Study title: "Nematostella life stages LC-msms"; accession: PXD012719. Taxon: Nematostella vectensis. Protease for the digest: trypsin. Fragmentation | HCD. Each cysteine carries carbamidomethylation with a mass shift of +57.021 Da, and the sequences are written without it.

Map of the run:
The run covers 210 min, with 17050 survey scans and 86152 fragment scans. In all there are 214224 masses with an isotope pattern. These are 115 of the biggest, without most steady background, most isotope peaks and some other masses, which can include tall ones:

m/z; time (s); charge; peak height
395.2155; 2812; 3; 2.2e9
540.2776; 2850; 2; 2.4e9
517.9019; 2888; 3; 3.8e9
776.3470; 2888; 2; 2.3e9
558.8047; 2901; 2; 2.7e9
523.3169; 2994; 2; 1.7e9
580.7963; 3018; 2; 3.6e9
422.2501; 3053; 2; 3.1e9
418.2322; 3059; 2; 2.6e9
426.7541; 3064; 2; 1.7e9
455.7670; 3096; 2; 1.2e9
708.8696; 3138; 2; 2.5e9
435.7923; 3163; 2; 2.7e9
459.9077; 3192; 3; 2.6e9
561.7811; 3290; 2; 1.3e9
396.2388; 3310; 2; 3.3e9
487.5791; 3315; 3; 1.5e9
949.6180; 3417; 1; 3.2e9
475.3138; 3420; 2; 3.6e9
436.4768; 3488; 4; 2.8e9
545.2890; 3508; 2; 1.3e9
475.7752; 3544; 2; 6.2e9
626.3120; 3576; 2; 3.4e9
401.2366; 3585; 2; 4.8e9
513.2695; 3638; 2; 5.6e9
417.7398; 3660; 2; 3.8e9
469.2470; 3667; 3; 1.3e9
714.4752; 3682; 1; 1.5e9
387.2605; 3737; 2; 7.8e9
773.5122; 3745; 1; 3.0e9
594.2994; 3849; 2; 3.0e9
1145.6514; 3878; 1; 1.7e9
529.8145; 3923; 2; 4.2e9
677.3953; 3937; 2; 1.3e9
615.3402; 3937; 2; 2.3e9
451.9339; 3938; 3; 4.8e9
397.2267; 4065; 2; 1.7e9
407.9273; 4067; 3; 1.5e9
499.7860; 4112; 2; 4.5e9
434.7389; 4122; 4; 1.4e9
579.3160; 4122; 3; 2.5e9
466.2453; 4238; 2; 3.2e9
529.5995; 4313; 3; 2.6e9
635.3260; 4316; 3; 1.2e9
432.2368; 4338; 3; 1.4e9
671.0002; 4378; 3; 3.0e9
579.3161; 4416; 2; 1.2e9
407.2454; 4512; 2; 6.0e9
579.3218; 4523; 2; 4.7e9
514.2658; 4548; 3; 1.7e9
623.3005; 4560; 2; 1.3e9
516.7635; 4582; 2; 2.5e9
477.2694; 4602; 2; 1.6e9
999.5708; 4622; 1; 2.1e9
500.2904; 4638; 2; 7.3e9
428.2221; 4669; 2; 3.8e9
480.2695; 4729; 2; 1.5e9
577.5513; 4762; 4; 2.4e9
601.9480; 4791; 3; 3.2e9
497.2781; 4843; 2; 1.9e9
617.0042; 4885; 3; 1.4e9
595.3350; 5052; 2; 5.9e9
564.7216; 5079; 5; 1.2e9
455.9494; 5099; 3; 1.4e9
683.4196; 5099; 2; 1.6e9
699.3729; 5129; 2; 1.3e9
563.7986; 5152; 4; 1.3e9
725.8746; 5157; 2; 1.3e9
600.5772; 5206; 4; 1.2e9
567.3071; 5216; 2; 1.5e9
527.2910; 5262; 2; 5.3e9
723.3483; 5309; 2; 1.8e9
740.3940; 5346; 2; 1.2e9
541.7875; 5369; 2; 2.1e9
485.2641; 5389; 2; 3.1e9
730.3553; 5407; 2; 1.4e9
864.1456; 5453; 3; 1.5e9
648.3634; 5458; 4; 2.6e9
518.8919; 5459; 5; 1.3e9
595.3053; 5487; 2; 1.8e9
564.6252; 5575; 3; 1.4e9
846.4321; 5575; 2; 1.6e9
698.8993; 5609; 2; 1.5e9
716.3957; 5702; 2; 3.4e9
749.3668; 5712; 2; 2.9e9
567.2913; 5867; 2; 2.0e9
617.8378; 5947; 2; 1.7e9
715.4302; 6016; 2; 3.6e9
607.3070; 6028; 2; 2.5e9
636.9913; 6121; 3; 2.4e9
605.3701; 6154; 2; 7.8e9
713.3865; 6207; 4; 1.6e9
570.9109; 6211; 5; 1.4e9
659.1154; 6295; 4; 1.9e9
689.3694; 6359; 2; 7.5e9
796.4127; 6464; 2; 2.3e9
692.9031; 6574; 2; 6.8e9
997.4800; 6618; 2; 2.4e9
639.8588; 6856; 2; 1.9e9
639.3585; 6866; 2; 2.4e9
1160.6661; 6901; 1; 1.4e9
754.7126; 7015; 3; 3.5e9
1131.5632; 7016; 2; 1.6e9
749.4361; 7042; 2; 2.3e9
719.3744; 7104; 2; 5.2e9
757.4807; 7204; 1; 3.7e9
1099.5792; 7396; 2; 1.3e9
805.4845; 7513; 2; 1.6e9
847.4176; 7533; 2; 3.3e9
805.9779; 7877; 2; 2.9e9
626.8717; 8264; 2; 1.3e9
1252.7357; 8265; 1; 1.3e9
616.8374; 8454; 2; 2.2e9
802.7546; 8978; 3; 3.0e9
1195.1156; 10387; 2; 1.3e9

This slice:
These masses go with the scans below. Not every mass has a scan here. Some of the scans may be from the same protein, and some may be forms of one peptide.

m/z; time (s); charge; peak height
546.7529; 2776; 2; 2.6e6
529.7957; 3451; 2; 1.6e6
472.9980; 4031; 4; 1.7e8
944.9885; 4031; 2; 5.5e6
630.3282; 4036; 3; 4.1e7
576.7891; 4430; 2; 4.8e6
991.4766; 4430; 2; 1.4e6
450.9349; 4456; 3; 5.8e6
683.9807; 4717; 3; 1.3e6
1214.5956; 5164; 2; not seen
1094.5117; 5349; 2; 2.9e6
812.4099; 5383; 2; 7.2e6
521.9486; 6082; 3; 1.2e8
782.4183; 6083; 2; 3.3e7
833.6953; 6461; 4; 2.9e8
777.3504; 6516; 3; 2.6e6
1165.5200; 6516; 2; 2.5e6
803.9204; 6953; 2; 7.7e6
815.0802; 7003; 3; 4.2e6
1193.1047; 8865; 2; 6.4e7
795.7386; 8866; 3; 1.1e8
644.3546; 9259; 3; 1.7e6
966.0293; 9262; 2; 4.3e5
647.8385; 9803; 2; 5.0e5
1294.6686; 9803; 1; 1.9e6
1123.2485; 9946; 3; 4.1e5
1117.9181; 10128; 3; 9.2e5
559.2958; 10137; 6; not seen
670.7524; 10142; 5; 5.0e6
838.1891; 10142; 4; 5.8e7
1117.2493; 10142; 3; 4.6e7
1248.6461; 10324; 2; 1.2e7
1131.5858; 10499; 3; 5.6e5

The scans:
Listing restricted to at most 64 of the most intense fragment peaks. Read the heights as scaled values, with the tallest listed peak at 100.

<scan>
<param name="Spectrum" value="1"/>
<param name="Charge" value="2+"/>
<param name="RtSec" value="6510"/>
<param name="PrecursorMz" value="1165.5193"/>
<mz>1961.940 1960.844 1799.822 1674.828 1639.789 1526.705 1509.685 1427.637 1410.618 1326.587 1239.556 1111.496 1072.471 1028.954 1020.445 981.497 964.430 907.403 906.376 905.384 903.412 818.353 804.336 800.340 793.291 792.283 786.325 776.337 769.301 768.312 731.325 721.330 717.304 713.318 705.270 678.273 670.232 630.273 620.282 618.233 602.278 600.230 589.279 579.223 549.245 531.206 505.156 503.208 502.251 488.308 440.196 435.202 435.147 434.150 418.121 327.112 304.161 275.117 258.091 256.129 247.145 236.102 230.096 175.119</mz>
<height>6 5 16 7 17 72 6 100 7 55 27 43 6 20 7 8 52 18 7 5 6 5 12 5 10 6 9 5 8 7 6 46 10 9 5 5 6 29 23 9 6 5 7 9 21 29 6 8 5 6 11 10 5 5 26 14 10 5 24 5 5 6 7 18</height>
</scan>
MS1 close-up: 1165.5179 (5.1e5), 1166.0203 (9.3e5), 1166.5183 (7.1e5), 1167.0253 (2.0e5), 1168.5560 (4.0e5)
Labelled peaks: 175.119 is y1 +R, 304.161 is y2 +E, 435.202 is y3 +M, 549.245 is y4 +N, 620.282 is y5 +A, 721.330 is y6 +T, 907.403 is y7 +W, 964.430 is y8 +G, 1111.496 is y9 +F, 1239.556 is y10 +Q, 1326.587 is y11 +S, 1427.637 is y12 +T, 1526.705 is y13 +V, 1639.789 is y14 +I, 1799.822 is y15 +C, 1028.954 is y17 2+ +PC, 1072.471 is y18 2+ +S, 804.336 is b7, 903.412 is b8 +V, 1410.618 is y12-NH3, 1509.685 is y13-NH3, 1020.445 is y17-NH3 2+, 256.129 is b3-H2O, 786.325 is b7-H2O, 776.337 is a7, 230.096 is int. PC-CO, 258.091 is int. PC, 418.121 is int. PCC, 434.150 is int. CCI, 505.156 is int. SPCC, 531.206 is int. PCCI, 630.273 is int. PCCIV, 731.325 is int. PCCIVT
Best match: VSSPCCIVTSQFGWTANMER
P(correct): 0.99
Source protein: Histidine kinase/HSP90-like ATPase domain-containing protein (NEMVEDRAFT_v1g178640, A7RJ66)

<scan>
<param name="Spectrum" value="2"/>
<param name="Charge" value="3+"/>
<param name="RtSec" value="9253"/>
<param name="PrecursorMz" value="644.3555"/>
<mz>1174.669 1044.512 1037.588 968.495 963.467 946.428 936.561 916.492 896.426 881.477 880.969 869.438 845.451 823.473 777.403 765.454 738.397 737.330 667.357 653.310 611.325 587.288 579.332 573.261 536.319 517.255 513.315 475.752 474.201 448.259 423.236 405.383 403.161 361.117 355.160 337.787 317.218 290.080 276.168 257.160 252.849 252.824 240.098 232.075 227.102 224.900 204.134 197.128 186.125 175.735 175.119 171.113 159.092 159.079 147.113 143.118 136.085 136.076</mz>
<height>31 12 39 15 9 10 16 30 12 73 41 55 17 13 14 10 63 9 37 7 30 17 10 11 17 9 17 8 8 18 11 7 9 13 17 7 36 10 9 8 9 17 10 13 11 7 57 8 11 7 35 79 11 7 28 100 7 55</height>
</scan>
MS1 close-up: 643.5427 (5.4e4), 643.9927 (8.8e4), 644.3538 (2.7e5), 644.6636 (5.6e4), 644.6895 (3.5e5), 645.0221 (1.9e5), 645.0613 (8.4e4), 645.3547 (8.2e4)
Labelled peaks: 147.113 is y1 +K, 204.134 is y2 +G, 317.218 is y3 +L, 448.259 is y4 +M, 611.325 is y5 +Y, 823.473 is y7 +VL, 936.561 is y8 +L, 1037.588 is y9 +T, 1174.669 is y10 +H, 765.454 is y13 2+ +ELL, 845.451 is y14 2+ +C, 880.969 is y15 2+ +A, 916.492 is y16 2+ +A, 171.113 is b2 +VA, 186.125 is y2-H2O, 579.332 is y10-NH3 2+, 143.118 is a2, 232.075 is int. AC, 290.080 is int. CE, 361.117 is int. ACE, 403.161 is int. CEL, 474.201 is int. ACEL, 136.076 is immonium Y, 881.477 is y15 2+ iso1
Best match: VAACELLHTLVLYMLGK
P(correct): 0.99
Source protein: DNA-dependent protein kinase catalytic subunit (NEMVEDRAFT_v1g126379, A7SPU0)

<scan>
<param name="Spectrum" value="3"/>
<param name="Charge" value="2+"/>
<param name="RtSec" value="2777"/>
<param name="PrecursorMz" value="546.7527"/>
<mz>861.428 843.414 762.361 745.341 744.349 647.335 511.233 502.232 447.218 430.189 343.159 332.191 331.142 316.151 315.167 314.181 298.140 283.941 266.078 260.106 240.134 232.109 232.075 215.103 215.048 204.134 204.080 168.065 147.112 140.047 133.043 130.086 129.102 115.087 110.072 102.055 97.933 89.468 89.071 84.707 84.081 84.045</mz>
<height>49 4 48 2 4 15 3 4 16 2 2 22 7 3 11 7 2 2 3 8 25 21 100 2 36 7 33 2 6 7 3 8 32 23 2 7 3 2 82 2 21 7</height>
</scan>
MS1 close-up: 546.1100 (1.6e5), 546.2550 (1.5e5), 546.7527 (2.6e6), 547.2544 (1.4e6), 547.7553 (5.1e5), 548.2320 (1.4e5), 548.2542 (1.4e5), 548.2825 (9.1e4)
Labelled peaks: 147.112 is y1 +K, 204.134 is y2 +G, 332.191 is y3 +Q, 447.218 is y4 +D, 647.335 is y6 +TV, 762.361 is y7 +D, 861.428 is y8 +V, 511.233 is y9 2+ +C, 232.075 is b2 +AC, 331.142 is b3 +V, 129.102 is y1-H2O, 130.086 is y1-NH3, 314.181 is y3-H2O, 315.167 is y3-NH3, 430.189 is y4-NH3, 744.349 is y7-H2O, 745.341 is y7-NH3, 843.414 is y8-H2O, 502.232 is y9-H2O 2+, 204.080 is a2, 215.103 is int. VD, 232.109 is int. CV-CO, 260.106 is int. CV, 298.140 is int. VDT-H2O, 316.151 is int. VDT, 343.159 is int. VDQ, 84.045 is immonium Q-NH3, 84.081 is immonium K-NH3, 133.043 is immonium C(cam)
Best match: ACVDTVDQGK
P(correct): 0.99
Source protein: Isocitrate dehydrogenase [NADP] (NEMVEDRAFT_v1g205753, A7S2F7)

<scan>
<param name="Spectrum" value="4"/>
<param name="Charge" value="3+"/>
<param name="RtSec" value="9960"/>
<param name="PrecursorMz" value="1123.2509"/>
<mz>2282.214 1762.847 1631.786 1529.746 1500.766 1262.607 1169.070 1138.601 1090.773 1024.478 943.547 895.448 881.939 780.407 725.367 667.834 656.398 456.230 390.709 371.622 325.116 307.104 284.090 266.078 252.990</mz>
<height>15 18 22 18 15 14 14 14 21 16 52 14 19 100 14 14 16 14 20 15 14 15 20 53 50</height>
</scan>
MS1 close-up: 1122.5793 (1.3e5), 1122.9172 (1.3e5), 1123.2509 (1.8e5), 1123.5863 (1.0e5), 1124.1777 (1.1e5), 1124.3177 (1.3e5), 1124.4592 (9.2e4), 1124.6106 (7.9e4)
Labelled peaks: 456.230 is y4, 780.407 is y7 +PQV, 390.709 is y7 2+, 1024.478 is y9 +ED, 1529.746 is y14, 1169.070 is y21 2+, 656.398 is b6
Best match: SLKDLVM(ox)LLYETSLLTSGFTLEDPQVHSGR with an M+2 precursor
P(correct): 0.60
Source protein: Histidine kinase/HSP90-like ATPase domain-containing protein (NEMVEDRAFT_v1g178640, A7RJ66), if the peptide is right

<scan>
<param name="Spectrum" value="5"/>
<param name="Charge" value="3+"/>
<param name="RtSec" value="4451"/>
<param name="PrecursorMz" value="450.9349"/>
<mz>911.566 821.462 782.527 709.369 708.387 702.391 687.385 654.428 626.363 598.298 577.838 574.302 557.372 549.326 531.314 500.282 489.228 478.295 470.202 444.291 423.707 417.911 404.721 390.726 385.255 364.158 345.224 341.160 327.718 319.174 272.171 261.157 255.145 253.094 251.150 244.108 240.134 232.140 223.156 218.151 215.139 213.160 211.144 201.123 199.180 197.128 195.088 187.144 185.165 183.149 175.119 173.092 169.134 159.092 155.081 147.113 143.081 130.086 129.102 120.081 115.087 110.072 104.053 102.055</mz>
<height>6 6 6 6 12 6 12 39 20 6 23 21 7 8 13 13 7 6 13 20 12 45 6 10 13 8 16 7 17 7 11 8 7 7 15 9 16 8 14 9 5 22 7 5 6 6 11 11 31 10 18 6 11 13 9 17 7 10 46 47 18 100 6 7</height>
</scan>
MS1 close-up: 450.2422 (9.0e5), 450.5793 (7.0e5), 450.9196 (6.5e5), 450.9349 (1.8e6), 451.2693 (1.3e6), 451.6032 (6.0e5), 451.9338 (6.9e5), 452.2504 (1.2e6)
Labelled peaks: 175.119 is y1 +R, 232.140 is y2 +G, 345.224 is y3 +I, 444.291 is y4 +V, 557.372 is y5 +I, 654.428 is y6 +P, 327.718 is y6 2+, 782.527 is y7 +K, 911.566 is y8 +E, 549.326 is y9 2+ +W, 577.838 is y10 2+ +G, 626.363 is y11 2+ +P, 417.911 is y11 3+, 197.128 is b2 +VP, 169.134 is a2, 341.160 is int. PGW, 470.202 is int. PGWE, 598.298 is int. PGWEK, 102.055 is immonium E, 159.092 is immonium W
Best match: VPGWEKPIVIGR
P(correct): 0.99
Source protein: Isocitrate dehydrogenase [NADP] (NEMVEDRAFT_v1g205753, A7S2F7)

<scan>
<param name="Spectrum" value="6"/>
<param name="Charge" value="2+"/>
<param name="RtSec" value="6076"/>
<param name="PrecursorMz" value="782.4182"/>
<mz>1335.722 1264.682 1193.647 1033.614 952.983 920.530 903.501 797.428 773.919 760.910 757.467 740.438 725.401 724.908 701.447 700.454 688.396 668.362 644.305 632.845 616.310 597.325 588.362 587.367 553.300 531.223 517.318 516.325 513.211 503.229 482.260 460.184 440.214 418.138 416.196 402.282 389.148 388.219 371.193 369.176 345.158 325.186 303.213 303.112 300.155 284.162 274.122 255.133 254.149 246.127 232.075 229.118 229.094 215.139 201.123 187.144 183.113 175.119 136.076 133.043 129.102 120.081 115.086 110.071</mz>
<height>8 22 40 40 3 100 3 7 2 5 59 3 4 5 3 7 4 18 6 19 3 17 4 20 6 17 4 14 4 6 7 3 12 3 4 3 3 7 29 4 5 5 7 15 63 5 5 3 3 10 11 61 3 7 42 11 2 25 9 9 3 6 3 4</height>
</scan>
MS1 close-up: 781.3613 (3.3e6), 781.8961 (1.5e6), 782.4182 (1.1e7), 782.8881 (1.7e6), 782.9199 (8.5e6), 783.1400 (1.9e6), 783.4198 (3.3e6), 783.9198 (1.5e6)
Labelled peaks: 175.119 is y1 +R, 303.213 is y2 +K, 402.282 is y3 +V, 516.325 is y4 +N, 587.367 is y5 +A, 757.467 is y7 +GL, 920.530 is y8 +Y, 1033.614 is y9 +I, 1193.647 is y10 +C, 597.325 is y10 2+, 1264.682 is y11 +A, 632.845 is y11 2+, 1335.722 is y12 +A, 668.362 is y12 2+, 724.908 is y13 2+ +L, 229.118 is b2 +DL, 300.155 is b3 +A, 371.193 is b4 +A, 531.223 is b5 +C, 644.305 is b6 +I, 740.438 is y7-NH3, 903.501 is y8-NH3, 513.211 is b5-H2O, 201.123 is a2, 503.229 is a5, 616.310 is a6, 232.075 is int. AC, 246.127 is int. CI-CO, 274.122 is int. CI, 303.112 is int. AAC, 345.158 is int. ACI, 416.196 is int. LAAC, 133.043 is immonium C(cam), 136.076 is immonium Y
Best match: DLAACIYGLANVKR
P(correct): 0.99
Source protein: Isocitrate dehydrogenase [NADP] (NEMVEDRAFT_v1g205753, A7S2F7)

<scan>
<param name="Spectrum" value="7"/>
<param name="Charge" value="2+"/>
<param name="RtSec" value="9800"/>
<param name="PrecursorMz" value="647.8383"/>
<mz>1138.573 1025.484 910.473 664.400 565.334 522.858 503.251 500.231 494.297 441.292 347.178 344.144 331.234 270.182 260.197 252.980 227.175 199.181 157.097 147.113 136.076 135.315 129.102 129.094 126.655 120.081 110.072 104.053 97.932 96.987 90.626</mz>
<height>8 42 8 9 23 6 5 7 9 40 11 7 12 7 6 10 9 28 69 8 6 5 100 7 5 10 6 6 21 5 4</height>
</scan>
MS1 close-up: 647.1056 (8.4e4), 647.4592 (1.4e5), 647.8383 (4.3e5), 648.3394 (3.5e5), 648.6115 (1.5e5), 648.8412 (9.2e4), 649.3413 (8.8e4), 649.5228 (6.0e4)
Labelled peaks: 147.113 is y1 +K, 260.197 is y2 +L, 331.234 is y3 +A, 494.297 is y4 +Y, 565.334 is y5 +A, 664.400 is y6 +V, 910.473 is y8 +DM, 1025.484 is y9 +D, 1138.573 is y10 +I, 157.097 is b1 +(carb)-L, 270.182 is b2 +I, 500.231 is b4 +DD, 129.102 is a1, 344.144 is int. IDD, 104.053 is immonium M, 136.076 is immonium Y
Best match: (carb)-LIDDMVAYALK
P(correct): 0.90
Source protein: Isocitrate dehydrogenase [NADP] (NEMVEDRAFT_v1g205753, A7S2F7)

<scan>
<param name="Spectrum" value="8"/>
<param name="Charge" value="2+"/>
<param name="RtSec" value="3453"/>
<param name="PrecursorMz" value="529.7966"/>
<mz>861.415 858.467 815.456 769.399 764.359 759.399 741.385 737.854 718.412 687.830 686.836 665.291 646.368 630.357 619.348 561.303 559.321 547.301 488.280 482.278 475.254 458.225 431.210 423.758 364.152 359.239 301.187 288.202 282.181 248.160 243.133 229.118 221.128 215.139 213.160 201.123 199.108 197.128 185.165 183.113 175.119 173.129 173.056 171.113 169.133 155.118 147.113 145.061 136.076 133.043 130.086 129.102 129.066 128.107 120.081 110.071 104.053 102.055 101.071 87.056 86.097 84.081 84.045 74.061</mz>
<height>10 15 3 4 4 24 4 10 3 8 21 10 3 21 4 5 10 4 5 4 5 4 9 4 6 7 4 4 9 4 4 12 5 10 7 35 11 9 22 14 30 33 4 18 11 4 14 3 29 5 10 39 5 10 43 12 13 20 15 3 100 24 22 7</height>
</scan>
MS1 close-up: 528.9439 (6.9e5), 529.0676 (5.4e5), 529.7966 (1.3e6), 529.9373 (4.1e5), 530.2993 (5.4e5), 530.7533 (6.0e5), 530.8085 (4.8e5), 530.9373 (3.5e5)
Labelled peaks: 175.119 is y1 +R, 288.202 is y2 +I, 359.239 is y3 +A, 488.280 is y4 +E, 559.321 is y5 +A, 630.357 is y6 +A, 759.399 is y7 +E, 858.467 is y8 +V, 201.123 is b2 +VT, 741.385 is y7-H2O, 183.113 is b2-H2O, 282.181 is b3-H2O, 173.129 is a2, 74.061 is immonium T, 84.045 is immonium E-H2O, 86.097 is immonium L/I, 102.055 is immonium E
Best match: VTVEAAEAIR
P(correct): 0.99
Source protein: Isocitrate dehydrogenase [NADP] (NEMVEDRAFT_v1g205753, A7S2F7)

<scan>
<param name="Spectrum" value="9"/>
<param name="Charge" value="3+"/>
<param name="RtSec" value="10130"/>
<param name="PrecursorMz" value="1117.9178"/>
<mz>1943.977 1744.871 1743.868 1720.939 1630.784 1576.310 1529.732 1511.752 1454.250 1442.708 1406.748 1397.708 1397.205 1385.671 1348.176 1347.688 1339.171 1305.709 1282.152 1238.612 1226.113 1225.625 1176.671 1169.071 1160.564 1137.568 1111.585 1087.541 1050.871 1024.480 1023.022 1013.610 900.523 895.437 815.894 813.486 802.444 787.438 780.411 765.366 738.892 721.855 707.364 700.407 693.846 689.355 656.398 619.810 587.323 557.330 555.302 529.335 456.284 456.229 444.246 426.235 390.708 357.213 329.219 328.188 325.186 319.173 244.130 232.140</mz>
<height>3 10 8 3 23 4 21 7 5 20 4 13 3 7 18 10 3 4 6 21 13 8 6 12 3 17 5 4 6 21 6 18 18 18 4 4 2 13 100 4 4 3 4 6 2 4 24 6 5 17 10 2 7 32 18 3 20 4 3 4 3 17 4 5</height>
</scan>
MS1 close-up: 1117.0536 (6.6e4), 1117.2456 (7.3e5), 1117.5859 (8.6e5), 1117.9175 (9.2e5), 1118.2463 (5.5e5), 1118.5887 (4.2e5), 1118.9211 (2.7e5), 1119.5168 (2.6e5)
Labelled peaks: 232.140 is y2 +GR, 319.173 is y3 +S, 456.229 is y4 +H, 555.302 is y5 +V, 780.411 is y7 +PQ, 390.708 is y7 2+, 895.437 is y8 +D, 1024.480 is y9 +E, 1137.568 is y10 +L, 1238.612 is y11 +T, 619.810 is y11 2+, 1385.671 is y12 +F, 1442.708 is y13 +G, 721.855 is y13 2+, 1529.732 is y14 +S, 765.366 is y14 2+, 1630.784 is y15 +T, 815.894 is y15 2+, 1743.868 is y16 +L, 1943.977 is y18 +SL, 1023.022 is y19 2+ +T, 1087.541 is y20 2+ +E, 1169.071 is y21 2+ +Y, 1225.625 is y22 2+ +L, 1282.152 is y23 2+ +L, 1347.688 is y24 2+ +M, 1397.205 is y25 2+ +V, 329.219 is b3 +SLK, 444.246 is b4 +D, 557.330 is b5 +L, 656.398 is b6 +V, 787.438 is b7 +M, 900.523 is b8 +L, 1013.610 is b9 +L, 1176.671 is b10 +Y, 1305.709 is b11 +E, 1406.748 is b12 +T, 1160.564 is y21-NH3 2+, 1339.171 is y24-NH3 2+, 426.235 is b4-H2O, 738.892 is b13-NH3 2+, 529.335 is a5, 1111.585 is precursor-NH3 3+, 244.130 is int. KD, 325.186 is int. PQV, 328.188 is int. DLV, 357.213 is int. LKD, 456.284 is int. KDLV, 1397.708 is y25 2+ iso1, 1744.871 is y16 iso1
Best match: SLKDLVMLLYETSLLTSGFTLEDPQVHSGR with an M+2 precursor
P(correct): 0.99
Source protein: Histidine kinase/HSP90-like ATPase domain-containing protein (NEMVEDRAFT_v1g178640, A7RJ66)

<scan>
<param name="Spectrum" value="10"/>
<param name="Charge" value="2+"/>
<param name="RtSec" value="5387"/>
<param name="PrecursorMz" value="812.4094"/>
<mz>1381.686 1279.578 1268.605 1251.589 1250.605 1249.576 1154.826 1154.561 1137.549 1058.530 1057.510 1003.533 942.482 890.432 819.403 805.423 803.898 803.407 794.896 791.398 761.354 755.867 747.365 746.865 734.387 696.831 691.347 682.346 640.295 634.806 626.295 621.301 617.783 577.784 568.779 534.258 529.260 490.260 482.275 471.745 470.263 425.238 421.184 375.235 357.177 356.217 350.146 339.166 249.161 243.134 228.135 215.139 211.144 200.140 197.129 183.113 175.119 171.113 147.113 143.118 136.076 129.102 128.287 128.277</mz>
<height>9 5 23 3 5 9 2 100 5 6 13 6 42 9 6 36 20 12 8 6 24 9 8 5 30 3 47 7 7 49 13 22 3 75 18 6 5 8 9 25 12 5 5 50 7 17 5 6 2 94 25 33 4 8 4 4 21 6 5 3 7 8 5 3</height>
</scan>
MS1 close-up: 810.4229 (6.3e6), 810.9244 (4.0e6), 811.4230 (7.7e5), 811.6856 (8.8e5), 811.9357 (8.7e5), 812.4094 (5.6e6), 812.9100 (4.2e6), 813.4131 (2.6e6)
Labelled peaks: 175.119 is y1 +R, 375.235 is y3 +SL, 490.260 is y4 +D, 621.301 is y5 +M, 734.387 is y6 +I, 805.423 is y7 +A, 942.482 is y8 +H, 471.745 is y8 2+, 1057.510 is y9 +D, 529.260 is y9 2+, 1154.561 is y10 +P, 577.784 is y10 2+, 1268.605 is y11 +N, 634.806 is y11 2+, 1381.686 is y12 +I, 691.347 is y12 2+, 755.867 is y13 2+ +E, 243.134 is b2 +LE, 356.217 is b3 +I, 470.263 is b4 +N, 682.346 is b6 +PD, 819.403 is b7 +H, 890.432 is b8 +A, 1249.576 is b11 +IMD, 568.779 is y10-H2O 2+, 1250.605 is y11-H2O, 626.295 is y11-NH3 2+, 746.865 is y13-H2O 2+, 215.139 is a2, 803.407 is precursor-H2O 2+, 803.898 is precursor-NH3 2+, 200.140 is int. IN-CO, 228.135 is int. IN, 339.166 is int. EIN-H2O, 350.146 is int. PDH, 357.177 is int. EIN, 421.184 is int. PDHA, 747.365 is y13-H2O 2+ iso1
Best match: LEINPDHAIMDSLR
P(correct): 0.99
Source protein: Histidine kinase/HSP90-like ATPase domain-containing protein (NEMVEDRAFT_v1g178640, A7RJ66)

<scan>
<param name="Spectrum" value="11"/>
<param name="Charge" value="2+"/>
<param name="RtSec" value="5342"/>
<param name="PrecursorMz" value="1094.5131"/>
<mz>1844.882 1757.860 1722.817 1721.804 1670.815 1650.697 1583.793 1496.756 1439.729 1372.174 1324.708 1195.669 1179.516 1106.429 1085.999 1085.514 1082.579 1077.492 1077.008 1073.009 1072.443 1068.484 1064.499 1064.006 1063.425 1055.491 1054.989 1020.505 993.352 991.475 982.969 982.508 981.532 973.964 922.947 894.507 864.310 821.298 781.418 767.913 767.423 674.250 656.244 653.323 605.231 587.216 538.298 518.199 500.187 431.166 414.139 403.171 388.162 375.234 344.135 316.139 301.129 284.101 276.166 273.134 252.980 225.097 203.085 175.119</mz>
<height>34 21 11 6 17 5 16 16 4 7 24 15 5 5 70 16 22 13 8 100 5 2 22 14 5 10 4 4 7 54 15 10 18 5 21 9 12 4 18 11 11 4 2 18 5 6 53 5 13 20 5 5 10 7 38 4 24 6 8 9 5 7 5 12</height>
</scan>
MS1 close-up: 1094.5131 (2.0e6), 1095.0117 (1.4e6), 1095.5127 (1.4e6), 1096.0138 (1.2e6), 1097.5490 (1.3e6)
Labelled peaks: 175.119 is y1 +R, 276.166 is y2 +T, 375.234 is y3 +V, 538.298 is y4 +Y, 653.323 is y5 +D, 781.418 is y6 +K, 894.507 is y7 +L, 981.532 is y8 +S, 1082.579 is y9 +T, 1195.669 is y10 +L, 1324.708 is y11 +E, 1439.729 is y12 +D, 1496.756 is y13 +G, 1583.793 is y14 +S, 1670.815 is y15 +S, 1757.860 is y16 +S, 1844.882 is y17 +S, 922.947 is y17 2+, 991.475 is y18 2+ +H, 344.135 is b2 +(carb)-YH, 431.166 is b3 +S, 518.199 is b4 +S, 605.231 is b5 +S, 864.310 is b8 +SGD, 993.352 is b9 +E, 1106.429 is b10 +L, 982.969 is y18-NH3 2+, 500.187 is b4-H2O, 587.216 is b5-H2O, 674.250 is b6-H2O, 316.139 is a2, 403.171 is a3, 1085.514 is precursor-H2O 2+, 1085.999 is precursor-NH3 2+, 225.097 is int. HS
Best match: (carb)-YHSSSSGDELTSLKDYVTR
P(correct): 0.90
Source protein: Histidine kinase/HSP90-like ATPase domain-containing protein (NEMVEDRAFT_v1g178640, A7RJ66)

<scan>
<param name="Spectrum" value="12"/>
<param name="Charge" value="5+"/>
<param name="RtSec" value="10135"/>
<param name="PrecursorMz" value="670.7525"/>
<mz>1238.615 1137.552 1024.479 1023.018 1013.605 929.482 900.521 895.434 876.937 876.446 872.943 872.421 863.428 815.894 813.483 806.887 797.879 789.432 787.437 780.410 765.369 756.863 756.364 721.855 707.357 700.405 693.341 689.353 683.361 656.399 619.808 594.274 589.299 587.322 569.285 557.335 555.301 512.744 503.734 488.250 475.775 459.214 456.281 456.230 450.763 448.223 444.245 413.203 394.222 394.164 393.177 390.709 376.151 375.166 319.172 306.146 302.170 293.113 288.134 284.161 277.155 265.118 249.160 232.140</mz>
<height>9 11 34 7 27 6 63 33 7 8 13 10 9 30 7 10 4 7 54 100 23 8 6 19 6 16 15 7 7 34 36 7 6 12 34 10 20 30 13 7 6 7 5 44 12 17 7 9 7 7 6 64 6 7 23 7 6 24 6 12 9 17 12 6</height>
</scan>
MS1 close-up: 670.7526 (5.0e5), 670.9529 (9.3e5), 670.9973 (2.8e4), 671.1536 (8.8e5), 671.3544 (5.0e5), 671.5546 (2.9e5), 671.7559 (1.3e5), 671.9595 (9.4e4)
Labelled peaks: 232.140 is y2 +GR, 319.172 is y3 +S, 456.230 is y4 +H, 555.301 is y5 +V, 683.361 is y6 +Q, 780.410 is y7 +P, 390.709 is y7 2+, 895.434 is y8 +D, 448.223 is y8 2+, 1024.479 is y9 +E, 512.744 is y9 2+, 569.285 is y10 2+ +L, 1238.615 is y11 +T, 619.808 is y11 2+, 693.341 is y12 2+ +F, 721.855 is y13 2+ +G, 765.369 is y14 2+ +S, 815.894 is y15 2+ +T, 1023.018 is y19 2+, 444.245 is b4, 656.399 is b6 +LV, 787.437 is b7 +M, 394.222 is b7 2+, 900.521 is b8 +L, 450.763 is b8 2+, 1013.605 is b9 +L, 503.734 is y9-H2O 2+, 756.364 is y14-H2O 2+, 756.863 is y14-NH3 2+, 806.887 is y15-H2O 2+, 863.428 is y16-H2O 2+, 249.160 is int. LY-CO, 265.118 is int. YE-CO, 277.155 is int. LY, 284.161 is int. TSL-H2O, 288.134 is int. GFT-H2O, 293.113 is int. YE, 302.170 is int. TSL, 306.146 is int. GFT, 393.177 is int. TSGF, 456.281 is int. KDLV
Best match: SLKDLVMLLYETSLLTSGFTLEDPQVHSGR
P(correct): 0.99
Source protein: Histidine kinase/HSP90-like ATPase domain-containing protein (NEMVEDRAFT_v1g178640, A7RJ66)

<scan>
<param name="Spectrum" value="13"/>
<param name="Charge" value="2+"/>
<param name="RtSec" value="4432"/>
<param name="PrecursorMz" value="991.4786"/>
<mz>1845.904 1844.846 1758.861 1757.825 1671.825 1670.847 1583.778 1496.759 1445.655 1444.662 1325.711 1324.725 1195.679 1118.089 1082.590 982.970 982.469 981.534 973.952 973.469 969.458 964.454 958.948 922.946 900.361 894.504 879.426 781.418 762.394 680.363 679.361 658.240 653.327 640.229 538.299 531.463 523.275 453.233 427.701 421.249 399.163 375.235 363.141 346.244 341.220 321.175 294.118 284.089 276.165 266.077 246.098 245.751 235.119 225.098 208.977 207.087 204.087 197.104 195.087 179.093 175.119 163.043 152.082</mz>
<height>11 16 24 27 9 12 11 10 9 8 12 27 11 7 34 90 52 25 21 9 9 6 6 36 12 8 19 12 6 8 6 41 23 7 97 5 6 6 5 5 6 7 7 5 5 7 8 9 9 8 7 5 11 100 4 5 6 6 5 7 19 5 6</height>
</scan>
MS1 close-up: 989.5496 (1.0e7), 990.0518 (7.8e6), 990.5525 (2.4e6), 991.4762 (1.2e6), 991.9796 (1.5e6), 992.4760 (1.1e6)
Relative to scan 11, the neutral mass is about 206.07 Da lighter. The peaks in common include that scan's y9, y10, y11, y13, y14, y15, y16 and y17 2+. Shifted by that mass: that scan's b3 to 225.098 (b2 here), b5 to 399.163 (b4 here), b8 to 658.240 (b7 here), b10 to 900.361 (b9 here).
Labelled peaks: 175.119 is y1 +R, 276.165 is y2 +T, 375.235 is y3 +V, 538.299 is y4 +Y, 653.327 is y5 +D, 781.418 is y6 +K, 894.504 is y7 +L, 981.534 is y8 +S, 1082.590 is y9 +T, 1195.679 is y10 +L, 1324.725 is y11 +E, 1496.759 is y13 +GD, 1583.778 is y14 +S, 1670.847 is y15 +S, 1757.825 is y16 +S, 879.426 is y16 2+, 922.946 is y17 2+ +S, 225.098 is b2 +HS, 399.163 is b4 +SS, 658.240 is b7 +SGD, 900.361 is b9 +EL, 1444.662 is b14, 207.087 is b2-H2O, 294.118 is b3-H2O, 640.229 is b7-H2O, 197.104 is a2, 982.469 is precursor-H2O 2+, 982.970 is precursor-NH3 2+, 1445.655 is b14 iso1
Best match: HSSSSGDELTSLKDYVTR
P(correct): 0.99
Source protein: Histidine kinase/HSP90-like ATPase domain-containing protein (NEMVEDRAFT_v1g178640, A7RJ66)

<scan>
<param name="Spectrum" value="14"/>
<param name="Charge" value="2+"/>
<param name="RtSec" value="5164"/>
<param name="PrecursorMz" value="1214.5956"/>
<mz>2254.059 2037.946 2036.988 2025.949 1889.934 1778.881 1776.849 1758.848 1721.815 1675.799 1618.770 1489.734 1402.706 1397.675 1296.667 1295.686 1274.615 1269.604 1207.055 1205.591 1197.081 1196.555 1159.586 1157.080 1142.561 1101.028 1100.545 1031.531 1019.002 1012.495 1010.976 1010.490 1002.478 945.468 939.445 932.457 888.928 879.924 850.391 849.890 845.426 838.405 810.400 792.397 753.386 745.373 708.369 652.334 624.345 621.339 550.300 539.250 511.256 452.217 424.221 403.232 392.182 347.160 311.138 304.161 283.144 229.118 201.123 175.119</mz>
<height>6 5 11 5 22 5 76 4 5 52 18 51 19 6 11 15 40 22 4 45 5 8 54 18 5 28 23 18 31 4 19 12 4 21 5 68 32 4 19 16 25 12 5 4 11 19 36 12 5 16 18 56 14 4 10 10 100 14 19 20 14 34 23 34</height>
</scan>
Labelled peaks: 175.119 is y1 +R, 304.161 is y2 +E, 403.232 is y3 +V, 550.300 is y4 +F, 621.339 is y5 +A, 708.369 is y6 +S, 845.426 is y7 +H, 932.457 is y8 +S, 1031.531 is y9 +V, 1159.586 is y10 +Q, 1274.615 is y11 +D, 1402.706 is y12 +K, 1489.734 is y13 +S, 745.373 is y13 2+, 1618.770 is y14 +E, 1675.799 is y15 +G, 838.405 is y15 2+, 1776.849 is y16 +T, 888.928 is y16 2+, 1889.934 is y17 +I, 945.468 is y17 2+, 2036.988 is y18 +F, 1019.002 is y18 2+, 1100.545 is y19 2+ +Y, 1157.080 is y20 2+ +I, 229.118 is b2 +DI, 392.182 is b3 +Y, 539.250 is b4 +F, 652.334 is b5 +I, 753.386 is b6 +T, 810.400 is b7 +G, 939.445 is b8 +E, 1269.604 is b11 +SKD, 1397.675 is b12 +Q, 2025.949 is b18, 2254.059 is b20 +VE, 1142.561 is y10-NH3, 1758.848 is y16-H2O, 879.924 is y16-H2O 2+, 1010.490 is y18-NH3 2+, 201.123 is a2, 511.256 is a4, 1205.591 is precursor-H2O 2+, 283.144 is int. YF-CO, 311.138 is int. YF, 424.221 is int. IYF
Best match: DIYFITGESKDQVSHSAFVER
P(correct): 0.99
Source protein: Histidine kinase/HSP90-like ATPase domain-containing protein (NEMVEDRAFT_v1g178640, A7RJ66)

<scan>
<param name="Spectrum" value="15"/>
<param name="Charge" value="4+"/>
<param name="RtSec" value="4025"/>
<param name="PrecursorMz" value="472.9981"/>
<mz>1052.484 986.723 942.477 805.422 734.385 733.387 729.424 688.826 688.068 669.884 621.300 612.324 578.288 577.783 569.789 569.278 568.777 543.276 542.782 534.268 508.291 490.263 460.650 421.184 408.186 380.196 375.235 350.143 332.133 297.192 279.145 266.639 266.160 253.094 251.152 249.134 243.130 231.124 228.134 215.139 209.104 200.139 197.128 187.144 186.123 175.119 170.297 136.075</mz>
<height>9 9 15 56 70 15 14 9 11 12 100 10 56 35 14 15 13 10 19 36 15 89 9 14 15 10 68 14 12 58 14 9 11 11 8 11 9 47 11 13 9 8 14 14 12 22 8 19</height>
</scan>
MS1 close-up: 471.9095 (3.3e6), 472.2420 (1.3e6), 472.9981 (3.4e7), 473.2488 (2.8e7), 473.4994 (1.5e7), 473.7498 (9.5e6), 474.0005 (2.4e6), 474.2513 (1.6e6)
Against scan 10, the neutral mass is about 265.16 Da heavier. Shared peaks include scan 10's y1, y3, y4, y5, y6, y7, y8 and y10 2+. Moved by the same mass: that scan's b2 to 508.291 (b4 here).
Labelled peaks: 175.119 is y1 +R, 375.235 is y3 +SL, 490.263 is y4 +D, 621.300 is y5 +M, 734.385 is y6 +I, 805.422 is y7 +A, 942.477 is y8 +H, 577.783 is y10 2+ +PD, 266.160 is b2 +KH, 508.291 is b4 +LE, 542.782 is b9 2+, 568.777 is y10-H2O 2+, 249.134 is b2-NH3, 534.268 is b9-NH3 2+, 569.789 is b10-NH3 2+, 200.139 is int. IN-CO, 209.104 is int. HA, 228.134 is int. IN, 251.152 is int. HL, 253.094 is int. DH, 350.143 is int. PDH, 421.184 is int. PDHA, 569.278 is y10-H2O 2+ iso1
Best match: KHLEINPDHAIMDSLR
P(correct): 0.99
Source protein: Histidine kinase/HSP90-like ATPase domain-containing protein (NEMVEDRAFT_v1g178640, A7RJ66)

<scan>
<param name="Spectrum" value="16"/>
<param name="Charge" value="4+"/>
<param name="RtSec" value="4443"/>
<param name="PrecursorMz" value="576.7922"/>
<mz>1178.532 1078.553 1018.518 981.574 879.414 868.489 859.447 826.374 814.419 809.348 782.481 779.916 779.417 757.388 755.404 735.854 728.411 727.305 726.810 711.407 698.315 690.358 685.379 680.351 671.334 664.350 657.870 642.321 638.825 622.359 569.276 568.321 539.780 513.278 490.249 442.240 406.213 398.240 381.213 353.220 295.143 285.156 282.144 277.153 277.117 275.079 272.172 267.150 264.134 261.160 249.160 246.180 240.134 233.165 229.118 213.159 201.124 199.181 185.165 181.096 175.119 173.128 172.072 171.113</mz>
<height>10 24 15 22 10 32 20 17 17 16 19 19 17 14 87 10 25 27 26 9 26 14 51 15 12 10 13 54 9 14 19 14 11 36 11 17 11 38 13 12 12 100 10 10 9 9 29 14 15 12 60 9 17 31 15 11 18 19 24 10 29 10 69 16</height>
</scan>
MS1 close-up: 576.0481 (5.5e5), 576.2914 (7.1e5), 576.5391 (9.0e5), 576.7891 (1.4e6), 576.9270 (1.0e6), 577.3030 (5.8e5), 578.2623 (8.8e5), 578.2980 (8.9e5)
Labelled peaks: 246.180 is y2 +VK, 406.213 is y3 +C, 569.276 is y4 +Y, 698.315 is y5 +E, 826.374 is y6 +Q, 229.118 is b2 +ID, 490.249 is b9 2+, 1078.553 is b10 +V, 539.780 is b10 2+, 638.825 is b12 2+ +PT, 809.348 is y6-NH3, 282.144 is b3-H2O, 680.351 is b13-H2O 2+, 201.124 is a2
Best match: IDAEKDGIHVPTTVQEYCVK with an M+2 precursor
P(correct): 0.90
Source protein: UBC core domain-containing protein (NEMVEDRAFT_v1g194815, A7SYN0)

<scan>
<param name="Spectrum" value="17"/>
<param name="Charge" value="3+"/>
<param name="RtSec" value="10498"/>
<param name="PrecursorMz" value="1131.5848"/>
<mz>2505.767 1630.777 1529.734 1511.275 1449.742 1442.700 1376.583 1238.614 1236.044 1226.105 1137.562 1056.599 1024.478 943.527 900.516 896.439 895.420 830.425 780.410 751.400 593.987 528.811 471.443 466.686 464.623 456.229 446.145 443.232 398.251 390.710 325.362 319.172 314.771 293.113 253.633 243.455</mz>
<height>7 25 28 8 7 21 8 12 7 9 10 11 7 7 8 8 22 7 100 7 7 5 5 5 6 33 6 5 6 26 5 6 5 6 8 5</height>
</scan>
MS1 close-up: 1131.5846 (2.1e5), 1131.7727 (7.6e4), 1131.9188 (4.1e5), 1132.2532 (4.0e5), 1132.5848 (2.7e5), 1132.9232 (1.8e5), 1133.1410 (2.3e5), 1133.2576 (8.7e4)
Labelled peaks: 319.172 is y3 +SGR, 456.229 is y4 +H, 780.410 is y7 +PQV, 390.710 is y7 2+, 1024.478 is y9 +ED, 1137.562 is y10 +L, 1238.614 is y11 +T, 1442.700 is y13 +GF, 1529.734 is y14 +S, 1630.777 is y15 +T, 1511.275 is y27 2+, 943.527 is b8, 1056.599 is b9 +L, 528.811 is b9 2+, 293.113 is int. YE
Best match: (carb)-SLKDLVMLLYETSLLTSGFTLEDPQVHSGR
P(correct): 0.30
Source protein: Histidine kinase/HSP90-like ATPase domain-containing protein (NEMVEDRAFT_v1g178640, A7RJ66), if the peptide is right

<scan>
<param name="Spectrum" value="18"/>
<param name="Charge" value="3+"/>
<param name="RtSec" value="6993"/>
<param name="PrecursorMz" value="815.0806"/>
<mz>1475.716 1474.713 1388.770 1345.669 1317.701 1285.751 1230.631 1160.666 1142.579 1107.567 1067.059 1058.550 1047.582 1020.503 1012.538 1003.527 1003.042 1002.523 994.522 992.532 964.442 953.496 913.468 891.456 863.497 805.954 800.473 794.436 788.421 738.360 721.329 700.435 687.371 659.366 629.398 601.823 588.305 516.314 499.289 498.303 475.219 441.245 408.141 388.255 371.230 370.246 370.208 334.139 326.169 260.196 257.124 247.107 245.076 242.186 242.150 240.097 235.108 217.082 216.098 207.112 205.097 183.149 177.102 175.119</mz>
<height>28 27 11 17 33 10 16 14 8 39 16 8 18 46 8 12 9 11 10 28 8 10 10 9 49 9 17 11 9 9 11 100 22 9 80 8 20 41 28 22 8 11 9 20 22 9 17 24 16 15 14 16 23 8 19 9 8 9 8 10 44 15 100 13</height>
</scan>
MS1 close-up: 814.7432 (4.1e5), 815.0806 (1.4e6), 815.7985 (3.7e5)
Labelled peaks: none
Best match: no peptide assigned

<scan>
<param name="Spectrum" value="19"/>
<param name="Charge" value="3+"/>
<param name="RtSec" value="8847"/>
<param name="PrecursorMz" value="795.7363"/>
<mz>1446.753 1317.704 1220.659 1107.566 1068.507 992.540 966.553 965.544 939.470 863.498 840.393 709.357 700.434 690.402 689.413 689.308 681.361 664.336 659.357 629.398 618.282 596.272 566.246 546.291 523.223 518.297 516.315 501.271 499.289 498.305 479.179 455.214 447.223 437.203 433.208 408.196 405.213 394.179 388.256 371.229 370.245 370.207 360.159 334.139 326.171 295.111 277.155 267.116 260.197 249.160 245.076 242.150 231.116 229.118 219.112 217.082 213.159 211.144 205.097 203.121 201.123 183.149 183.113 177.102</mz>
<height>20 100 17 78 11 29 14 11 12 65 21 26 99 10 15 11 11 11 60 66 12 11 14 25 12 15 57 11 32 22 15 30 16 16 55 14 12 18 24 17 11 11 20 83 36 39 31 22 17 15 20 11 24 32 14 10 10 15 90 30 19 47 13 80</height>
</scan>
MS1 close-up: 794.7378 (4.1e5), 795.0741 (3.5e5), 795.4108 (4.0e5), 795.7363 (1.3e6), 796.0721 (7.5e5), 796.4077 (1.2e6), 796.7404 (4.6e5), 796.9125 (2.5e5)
Labelled peaks: 260.197 is y2 +LK, 388.256 is y3 +Q, 516.315 is y4 +Q, 629.398 is y5 +I, 700.434 is y6 +A, 863.498 is y7 +Y, 992.540 is y8 +E, 1107.566 is y9 +D, 1220.659 is y10 +I, 1317.704 is y11 +P, 659.357 is y11 2+, 1446.753 is y12 +E, 205.097 is b2 +GF, 334.139 is b3 +E, 433.208 is b4 +V, 546.291 is b5 +L, 709.357 is b6 +Y, 840.393 is b7 +M, 939.470 is b8 +V, 1068.507 is b9 +E, 370.245 is y3-H2O, 371.229 is y3-NH3, 498.305 is y4-H2O, 499.289 is y4-NH3, 177.102 is a2, 405.213 is a4, 518.297 is a5, 681.361 is a6, 183.149 is int. PI-CO, 201.123 is int. EV-CO, 203.121 is int. MV-CO, 211.144 is int. PI, 213.159 is int. VL, 217.082 is int. DE-CO, 229.118 is int. EV, 231.116 is int. MV, 242.150 is int. IQ, 245.076 is int. DE, 249.160 is int. LY-CO, 267.116 is int. YM-CO, 277.155 is int. LY, 295.111 is int. YM, 326.171 is int. VEP, 360.159 is int. MVE, 370.207 is int. IQQ, 394.179 is int. YMV, 408.196 is int. LYM, 455.214 is int. EPID, 479.179 is int. DEYA, 523.223 is int. YMVE
Best match: GFEVLYMVEPIDEYAIQQLK
P(correct): 0.99
Source protein: Histidine kinase/HSP90-like ATPase domain-containing protein (NEMVEDRAFT_v1g178640, A7RJ66)

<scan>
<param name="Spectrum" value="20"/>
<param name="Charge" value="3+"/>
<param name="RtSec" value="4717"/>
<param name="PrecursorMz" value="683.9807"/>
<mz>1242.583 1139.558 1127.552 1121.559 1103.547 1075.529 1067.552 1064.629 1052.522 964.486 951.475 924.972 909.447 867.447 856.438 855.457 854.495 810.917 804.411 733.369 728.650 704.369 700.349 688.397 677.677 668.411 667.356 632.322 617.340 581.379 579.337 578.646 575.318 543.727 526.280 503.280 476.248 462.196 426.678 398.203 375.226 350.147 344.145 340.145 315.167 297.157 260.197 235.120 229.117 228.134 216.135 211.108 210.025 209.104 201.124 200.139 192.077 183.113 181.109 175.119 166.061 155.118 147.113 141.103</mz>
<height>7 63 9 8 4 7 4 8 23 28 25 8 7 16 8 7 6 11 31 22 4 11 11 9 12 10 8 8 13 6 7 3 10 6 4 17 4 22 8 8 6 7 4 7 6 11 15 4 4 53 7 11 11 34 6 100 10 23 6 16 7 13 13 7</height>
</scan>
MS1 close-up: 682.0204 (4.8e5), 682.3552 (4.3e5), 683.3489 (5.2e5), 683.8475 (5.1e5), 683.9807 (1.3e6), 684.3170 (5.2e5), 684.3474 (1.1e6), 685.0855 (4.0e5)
Labelled peaks: 175.119 is y1 +R, 617.340 is y5, 704.369 is y6 +S, 867.447 is y7 +Y, 964.486 is y8 +P, 1127.552 is y9 +Y, 1242.583 is y10 +D, 209.104 is b2 +AH, 340.145 is b3 +M, 462.196 is b8 2+, 543.727 is b9 2+ +Y, 181.109 is a2, 350.147 is int. PHD
Best match: AHMSFPHDYPYSPPTFR
P(correct): 0.99
Source protein: UBC core domain-containing protein (NEMVEDRAFT_v1g194815, A7SYN0)

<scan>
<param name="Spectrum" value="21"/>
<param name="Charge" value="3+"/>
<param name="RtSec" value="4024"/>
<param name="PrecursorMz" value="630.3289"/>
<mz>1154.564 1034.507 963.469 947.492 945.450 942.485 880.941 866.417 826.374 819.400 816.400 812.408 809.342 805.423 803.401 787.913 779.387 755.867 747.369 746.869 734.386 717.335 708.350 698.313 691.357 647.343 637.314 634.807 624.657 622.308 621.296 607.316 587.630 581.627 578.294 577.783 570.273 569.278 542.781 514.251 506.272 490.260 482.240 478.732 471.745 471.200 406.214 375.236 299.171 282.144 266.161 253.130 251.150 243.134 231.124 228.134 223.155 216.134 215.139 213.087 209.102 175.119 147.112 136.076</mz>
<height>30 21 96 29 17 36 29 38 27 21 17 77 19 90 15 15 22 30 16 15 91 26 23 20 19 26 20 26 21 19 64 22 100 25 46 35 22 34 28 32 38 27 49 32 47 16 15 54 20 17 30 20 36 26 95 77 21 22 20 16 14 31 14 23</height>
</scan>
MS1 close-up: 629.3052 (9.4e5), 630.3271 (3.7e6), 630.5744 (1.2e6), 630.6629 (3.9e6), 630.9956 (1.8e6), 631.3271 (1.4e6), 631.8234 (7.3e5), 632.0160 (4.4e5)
The same neutral mass as scan 15, in a different charge state and at about the same time. Recurring here: scan 15's y1, y3, y4, y5, y6, y7, y8 and y10 2+.
Labelled peaks: 175.119 is y1 +R, 375.236 is y3 +SL, 490.260 is y4 +D, 621.296 is y5 +M, 734.386 is y6 +I, 805.423 is y7 +A, 942.485 is y8 +H, 471.745 is y8 2+, 1154.564 is y10 +PD, 577.783 is y10 2+, 634.807 is y11 2+ +N, 691.357 is y12 2+ +I, 755.867 is y13 2+ +E, 812.408 is y14 2+ +L, 880.941 is y15 2+ +H, 587.630 is y15 3+, 266.161 is b2 +KH, 947.492 is b8, 542.781 is b9 2+ +H, 578.294 is b10 2+ +A, 569.278 is y10-NH3 2+, 746.869 is y13-H2O 2+, 803.401 is y14-H2O 2+, 624.657 is precursor-NH3 3+, 209.102 is int. HA, 213.087 is int. PD, 215.139 is int. LE-CO, 223.155 is int. HL-CO, 228.134 is int. IN, 243.134 is int. LE, 251.150 is int. HL, 747.369 is y13-H2O 2+ iso1
Best match: KHLEINPDHAIMDSLR
P(correct): 0.99
Source protein: Histidine kinase/HSP90-like ATPase domain-containing protein (NEMVEDRAFT_v1g178640, A7RJ66)

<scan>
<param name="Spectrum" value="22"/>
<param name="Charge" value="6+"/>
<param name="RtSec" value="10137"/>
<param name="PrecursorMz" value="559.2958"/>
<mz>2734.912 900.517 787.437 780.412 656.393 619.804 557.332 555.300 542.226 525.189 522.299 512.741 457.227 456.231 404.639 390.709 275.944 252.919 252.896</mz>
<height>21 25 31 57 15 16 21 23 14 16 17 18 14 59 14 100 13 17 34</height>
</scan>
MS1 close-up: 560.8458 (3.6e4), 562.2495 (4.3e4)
Labelled peaks: 456.231 is y4, 555.300 is y5 +V, 780.412 is y7 +PQ, 390.709 is y7 2+, 512.741 is y9 2+ +ED, 619.804 is y11 2+ +TL, 557.332 is b5, 656.393 is b6 +V, 787.437 is b7 +M, 900.517 is b8 +L
Best match: SLKDLVMLLYETSLLTSGFTLEDPQVHSGR with an M+1 precursor
P(correct): 0.90
Source protein: Histidine kinase/HSP90-like ATPase domain-containing protein (NEMVEDRAFT_v1g178640, A7RJ66)

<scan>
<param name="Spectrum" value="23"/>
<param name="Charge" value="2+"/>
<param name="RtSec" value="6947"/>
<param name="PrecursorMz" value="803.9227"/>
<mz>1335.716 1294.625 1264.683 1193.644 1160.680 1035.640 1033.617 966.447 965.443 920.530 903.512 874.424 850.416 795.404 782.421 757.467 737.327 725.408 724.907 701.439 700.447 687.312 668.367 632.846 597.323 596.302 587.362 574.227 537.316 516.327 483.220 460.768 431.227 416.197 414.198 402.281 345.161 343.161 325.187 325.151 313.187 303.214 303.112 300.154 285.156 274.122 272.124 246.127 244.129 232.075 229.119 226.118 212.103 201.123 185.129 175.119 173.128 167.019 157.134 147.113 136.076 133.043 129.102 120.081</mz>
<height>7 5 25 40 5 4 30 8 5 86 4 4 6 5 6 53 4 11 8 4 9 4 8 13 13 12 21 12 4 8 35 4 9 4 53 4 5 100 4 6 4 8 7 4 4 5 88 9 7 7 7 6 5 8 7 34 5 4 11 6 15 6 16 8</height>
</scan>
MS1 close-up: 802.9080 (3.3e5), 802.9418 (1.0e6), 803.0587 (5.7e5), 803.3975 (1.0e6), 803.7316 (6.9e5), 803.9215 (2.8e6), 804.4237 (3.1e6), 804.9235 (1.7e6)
Against scan 6, this peptide measures about 43.01 Da heavier. Recurring here: that scan's y9, y10, y10 2+, y11, y11 2+, y12, y12 2+ and y13 2+. Shifted by that mass: scan 6's b2 to 272.124, b3 to 343.161, b4 to 414.198, b5 to 574.227, b6 to 687.312.
Labelled peaks: 175.119 is y1 +R, 303.214 is y2 +K, 402.281 is y3 +V, 516.327 is y4 +N, 587.362 is y5 +A, 700.447 is y6 +L, 757.467 is y7 +G, 920.530 is y8 +Y, 460.768 is y8 2+, 1033.617 is y9 +I, 1193.644 is y10 +C, 597.323 is y10 2+, 1264.683 is y11 +A, 632.846 is y11 2+, 1335.716 is y12 +A, 668.367 is y12 2+, 724.907 is y13 2+ +L, 272.124 is b2 +(carb)-DL, 343.161 is b3 +A, 414.198 is b4 +A, 574.227 is b5 +C, 687.312 is b6 +I, 903.512 is y8-NH3, 325.151 is b3-H2O, 244.129 is a2, 795.404 is precursor-NH3 2+, 157.134 is int. LA-CO, 185.129 is int. LA, 232.075 is int. AC, 246.127 is int. CI-CO, 274.122 is int. CI, 285.156 is int. ANV, 303.112 is int. AAC, 345.161 is int. ACI, 416.197 is int. LAAC, 133.043 is immonium C(cam), 136.076 is immonium Y, 725.408 is y13 2+ iso1
Best match: (carb)-DLAACIYGLANVKR
P(correct): 0.85
Source protein: Isocitrate dehydrogenase [NADP] (NEMVEDRAFT_v1g205753, A7S2F7)

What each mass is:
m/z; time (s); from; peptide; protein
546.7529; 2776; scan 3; ACVDTVDQGK; Isocitrate dehydrogenase [NADP] (A7S2F7)
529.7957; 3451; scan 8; VTVEAAEAIR; Isocitrate dehydrogenase [NADP] (A7S2F7)
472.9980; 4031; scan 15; KHLEINPDHAIMDSLR; Histidine kinase/HSP90-like ATPase domain-containing protein (A7RJ66)
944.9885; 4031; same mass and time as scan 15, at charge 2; KHLEINPDHAIMDSLR; Histidine kinase/HSP90-like ATPase domain-containing protein (A7RJ66)
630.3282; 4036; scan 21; KHLEINPDHAIMDSLR; Histidine kinase/HSP90-like ATPase domain-containing protein (A7RJ66)
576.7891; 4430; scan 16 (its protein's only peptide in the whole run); IDAEKDGIHVPTTVQEYCVK with an M+2 precursor; UBC core domain-containing protein (A7SYN0) (rests on one peptide)
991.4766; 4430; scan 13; HSSSSGDELTSLKDYVTR; Histidine kinase/HSP90-like ATPase domain-containing protein (A7RJ66)
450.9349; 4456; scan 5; VPGWEKPIVIGR; Isocitrate dehydrogenase [NADP] (A7S2F7)
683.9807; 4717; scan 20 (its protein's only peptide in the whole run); AHMSFPHDYPYSPPTFR; UBC core domain-containing protein (A7SYN0) (rests on one peptide)
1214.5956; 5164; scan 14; DIYFITGESKDQVSHSAFVER; Histidine kinase/HSP90-like ATPase domain-containing protein (A7RJ66)
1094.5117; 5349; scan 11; (carb)-YHSSSSGDELTSLKDYVTR; Histidine kinase/HSP90-like ATPase domain-containing protein (A7RJ66)
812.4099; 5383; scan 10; LEINPDHAIMDSLR; Histidine kinase/HSP90-like ATPase domain-containing protein (A7RJ66)
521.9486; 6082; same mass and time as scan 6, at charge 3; DLAACIYGLANVKR; Isocitrate dehydrogenase [NADP] (A7S2F7)
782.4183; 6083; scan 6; DLAACIYGLANVKR; Isocitrate dehydrogenase [NADP] (A7S2F7)
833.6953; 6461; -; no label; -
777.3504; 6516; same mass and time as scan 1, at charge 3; VSSPCCIVTSQFGWTANMER; Histidine kinase/HSP90-like ATPase domain-containing protein (A7RJ66)
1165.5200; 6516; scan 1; VSSPCCIVTSQFGWTANMER; Histidine kinase/HSP90-like ATPase domain-containing protein (A7RJ66)
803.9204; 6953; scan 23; (carb)-DLAACIYGLANVKR; Isocitrate dehydrogenase [NADP] (A7S2F7)
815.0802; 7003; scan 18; no label; -
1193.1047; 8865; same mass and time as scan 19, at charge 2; GFEVLYMVEPIDEYAIQQLK; Histidine kinase/HSP90-like ATPase domain-containing protein (A7RJ66)
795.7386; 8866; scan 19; GFEVLYMVEPIDEYAIQQLK; Histidine kinase/HSP90-like ATPase domain-containing protein (A7RJ66)
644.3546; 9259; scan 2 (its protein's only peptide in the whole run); VAACELLHTLVLYMLGK; DNA-dependent protein kinase catalytic subunit (A7SPU0) (rests on one peptide)
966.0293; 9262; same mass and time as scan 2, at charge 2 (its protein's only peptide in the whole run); VAACELLHTLVLYMLGK; DNA-dependent protein kinase catalytic subunit (A7SPU0) (rests on one peptide)
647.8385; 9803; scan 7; (carb)-LIDDMVAYALK; Isocitrate dehydrogenase [NADP] (A7S2F7)
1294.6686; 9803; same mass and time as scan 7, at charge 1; (carb)-LIDDMVAYALK; Isocitrate dehydrogenase [NADP] (A7S2F7)
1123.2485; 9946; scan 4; SLKDLVM(ox)LLYETSLLTSGFTLEDPQVHSGR with an M+2 precursor (uncertain); Histidine kinase/HSP90-like ATPase domain-containing protein (A7RJ66), if the peptide is right
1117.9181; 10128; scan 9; SLKDLVMLLYETSLLTSGFTLEDPQVHSGR with an M+2 precursor; Histidine kinase/HSP90-like ATPase domain-containing protein (A7RJ66)
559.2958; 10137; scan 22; SLKDLVMLLYETSLLTSGFTLEDPQVHSGR with an M+1 precursor; Histidine kinase/HSP90-like ATPase domain-containing protein (A7RJ66)
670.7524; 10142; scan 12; SLKDLVMLLYETSLLTSGFTLEDPQVHSGR; Histidine kinase/HSP90-like ATPase domain-containing protein (A7RJ66)
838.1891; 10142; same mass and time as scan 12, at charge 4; SLKDLVMLLYETSLLTSGFTLEDPQVHSGR; Histidine kinase/HSP90-like ATPase domain-containing protein (A7RJ66)
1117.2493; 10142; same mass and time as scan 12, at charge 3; SLKDLVMLLYETSLLTSGFTLEDPQVHSGR; Histidine kinase/HSP90-like ATPase domain-containing protein (A7RJ66)
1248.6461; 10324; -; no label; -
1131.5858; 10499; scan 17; (carb)-SLKDLVMLLYETSLLTSGFTLEDPQVHSGR (only a guess); Histidine kinase/HSP90-like ATPase domain-containing protein (A7RJ66), if the peptide is right

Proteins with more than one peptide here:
- Scans 1, 9, 10, 11, 12, 13, 14, 15, 19, 21 and 22: 8 peptides of Histidine kinase/HSP90-like ATPase domain-containing protein (NEMVEDRAFT_v1g178640, A7RJ66). These scans cover residues 459-477, 484-504, 509-528, 587-606, 626-641 and 652-681 of its 727 residues. Scans 4 and 17 may belong here too.
- Scans 3, 5, 6, 7, 8 and 23: 5 peptides of Isocitrate dehydrogenase [NADP] (NEMVEDRAFT_v1g205753, A7S2F7). These scans cover residues 39-48, 104-115, 232-242, 344-353 and 357-370 of its 392 residues.
- Scans 16 and 20: 2 peptides of UBC core domain-containing protein (NEMVEDRAFT_v1g194815, A7SYN0). These scans cover residues 60-76 and 174-193 of its 237 residues.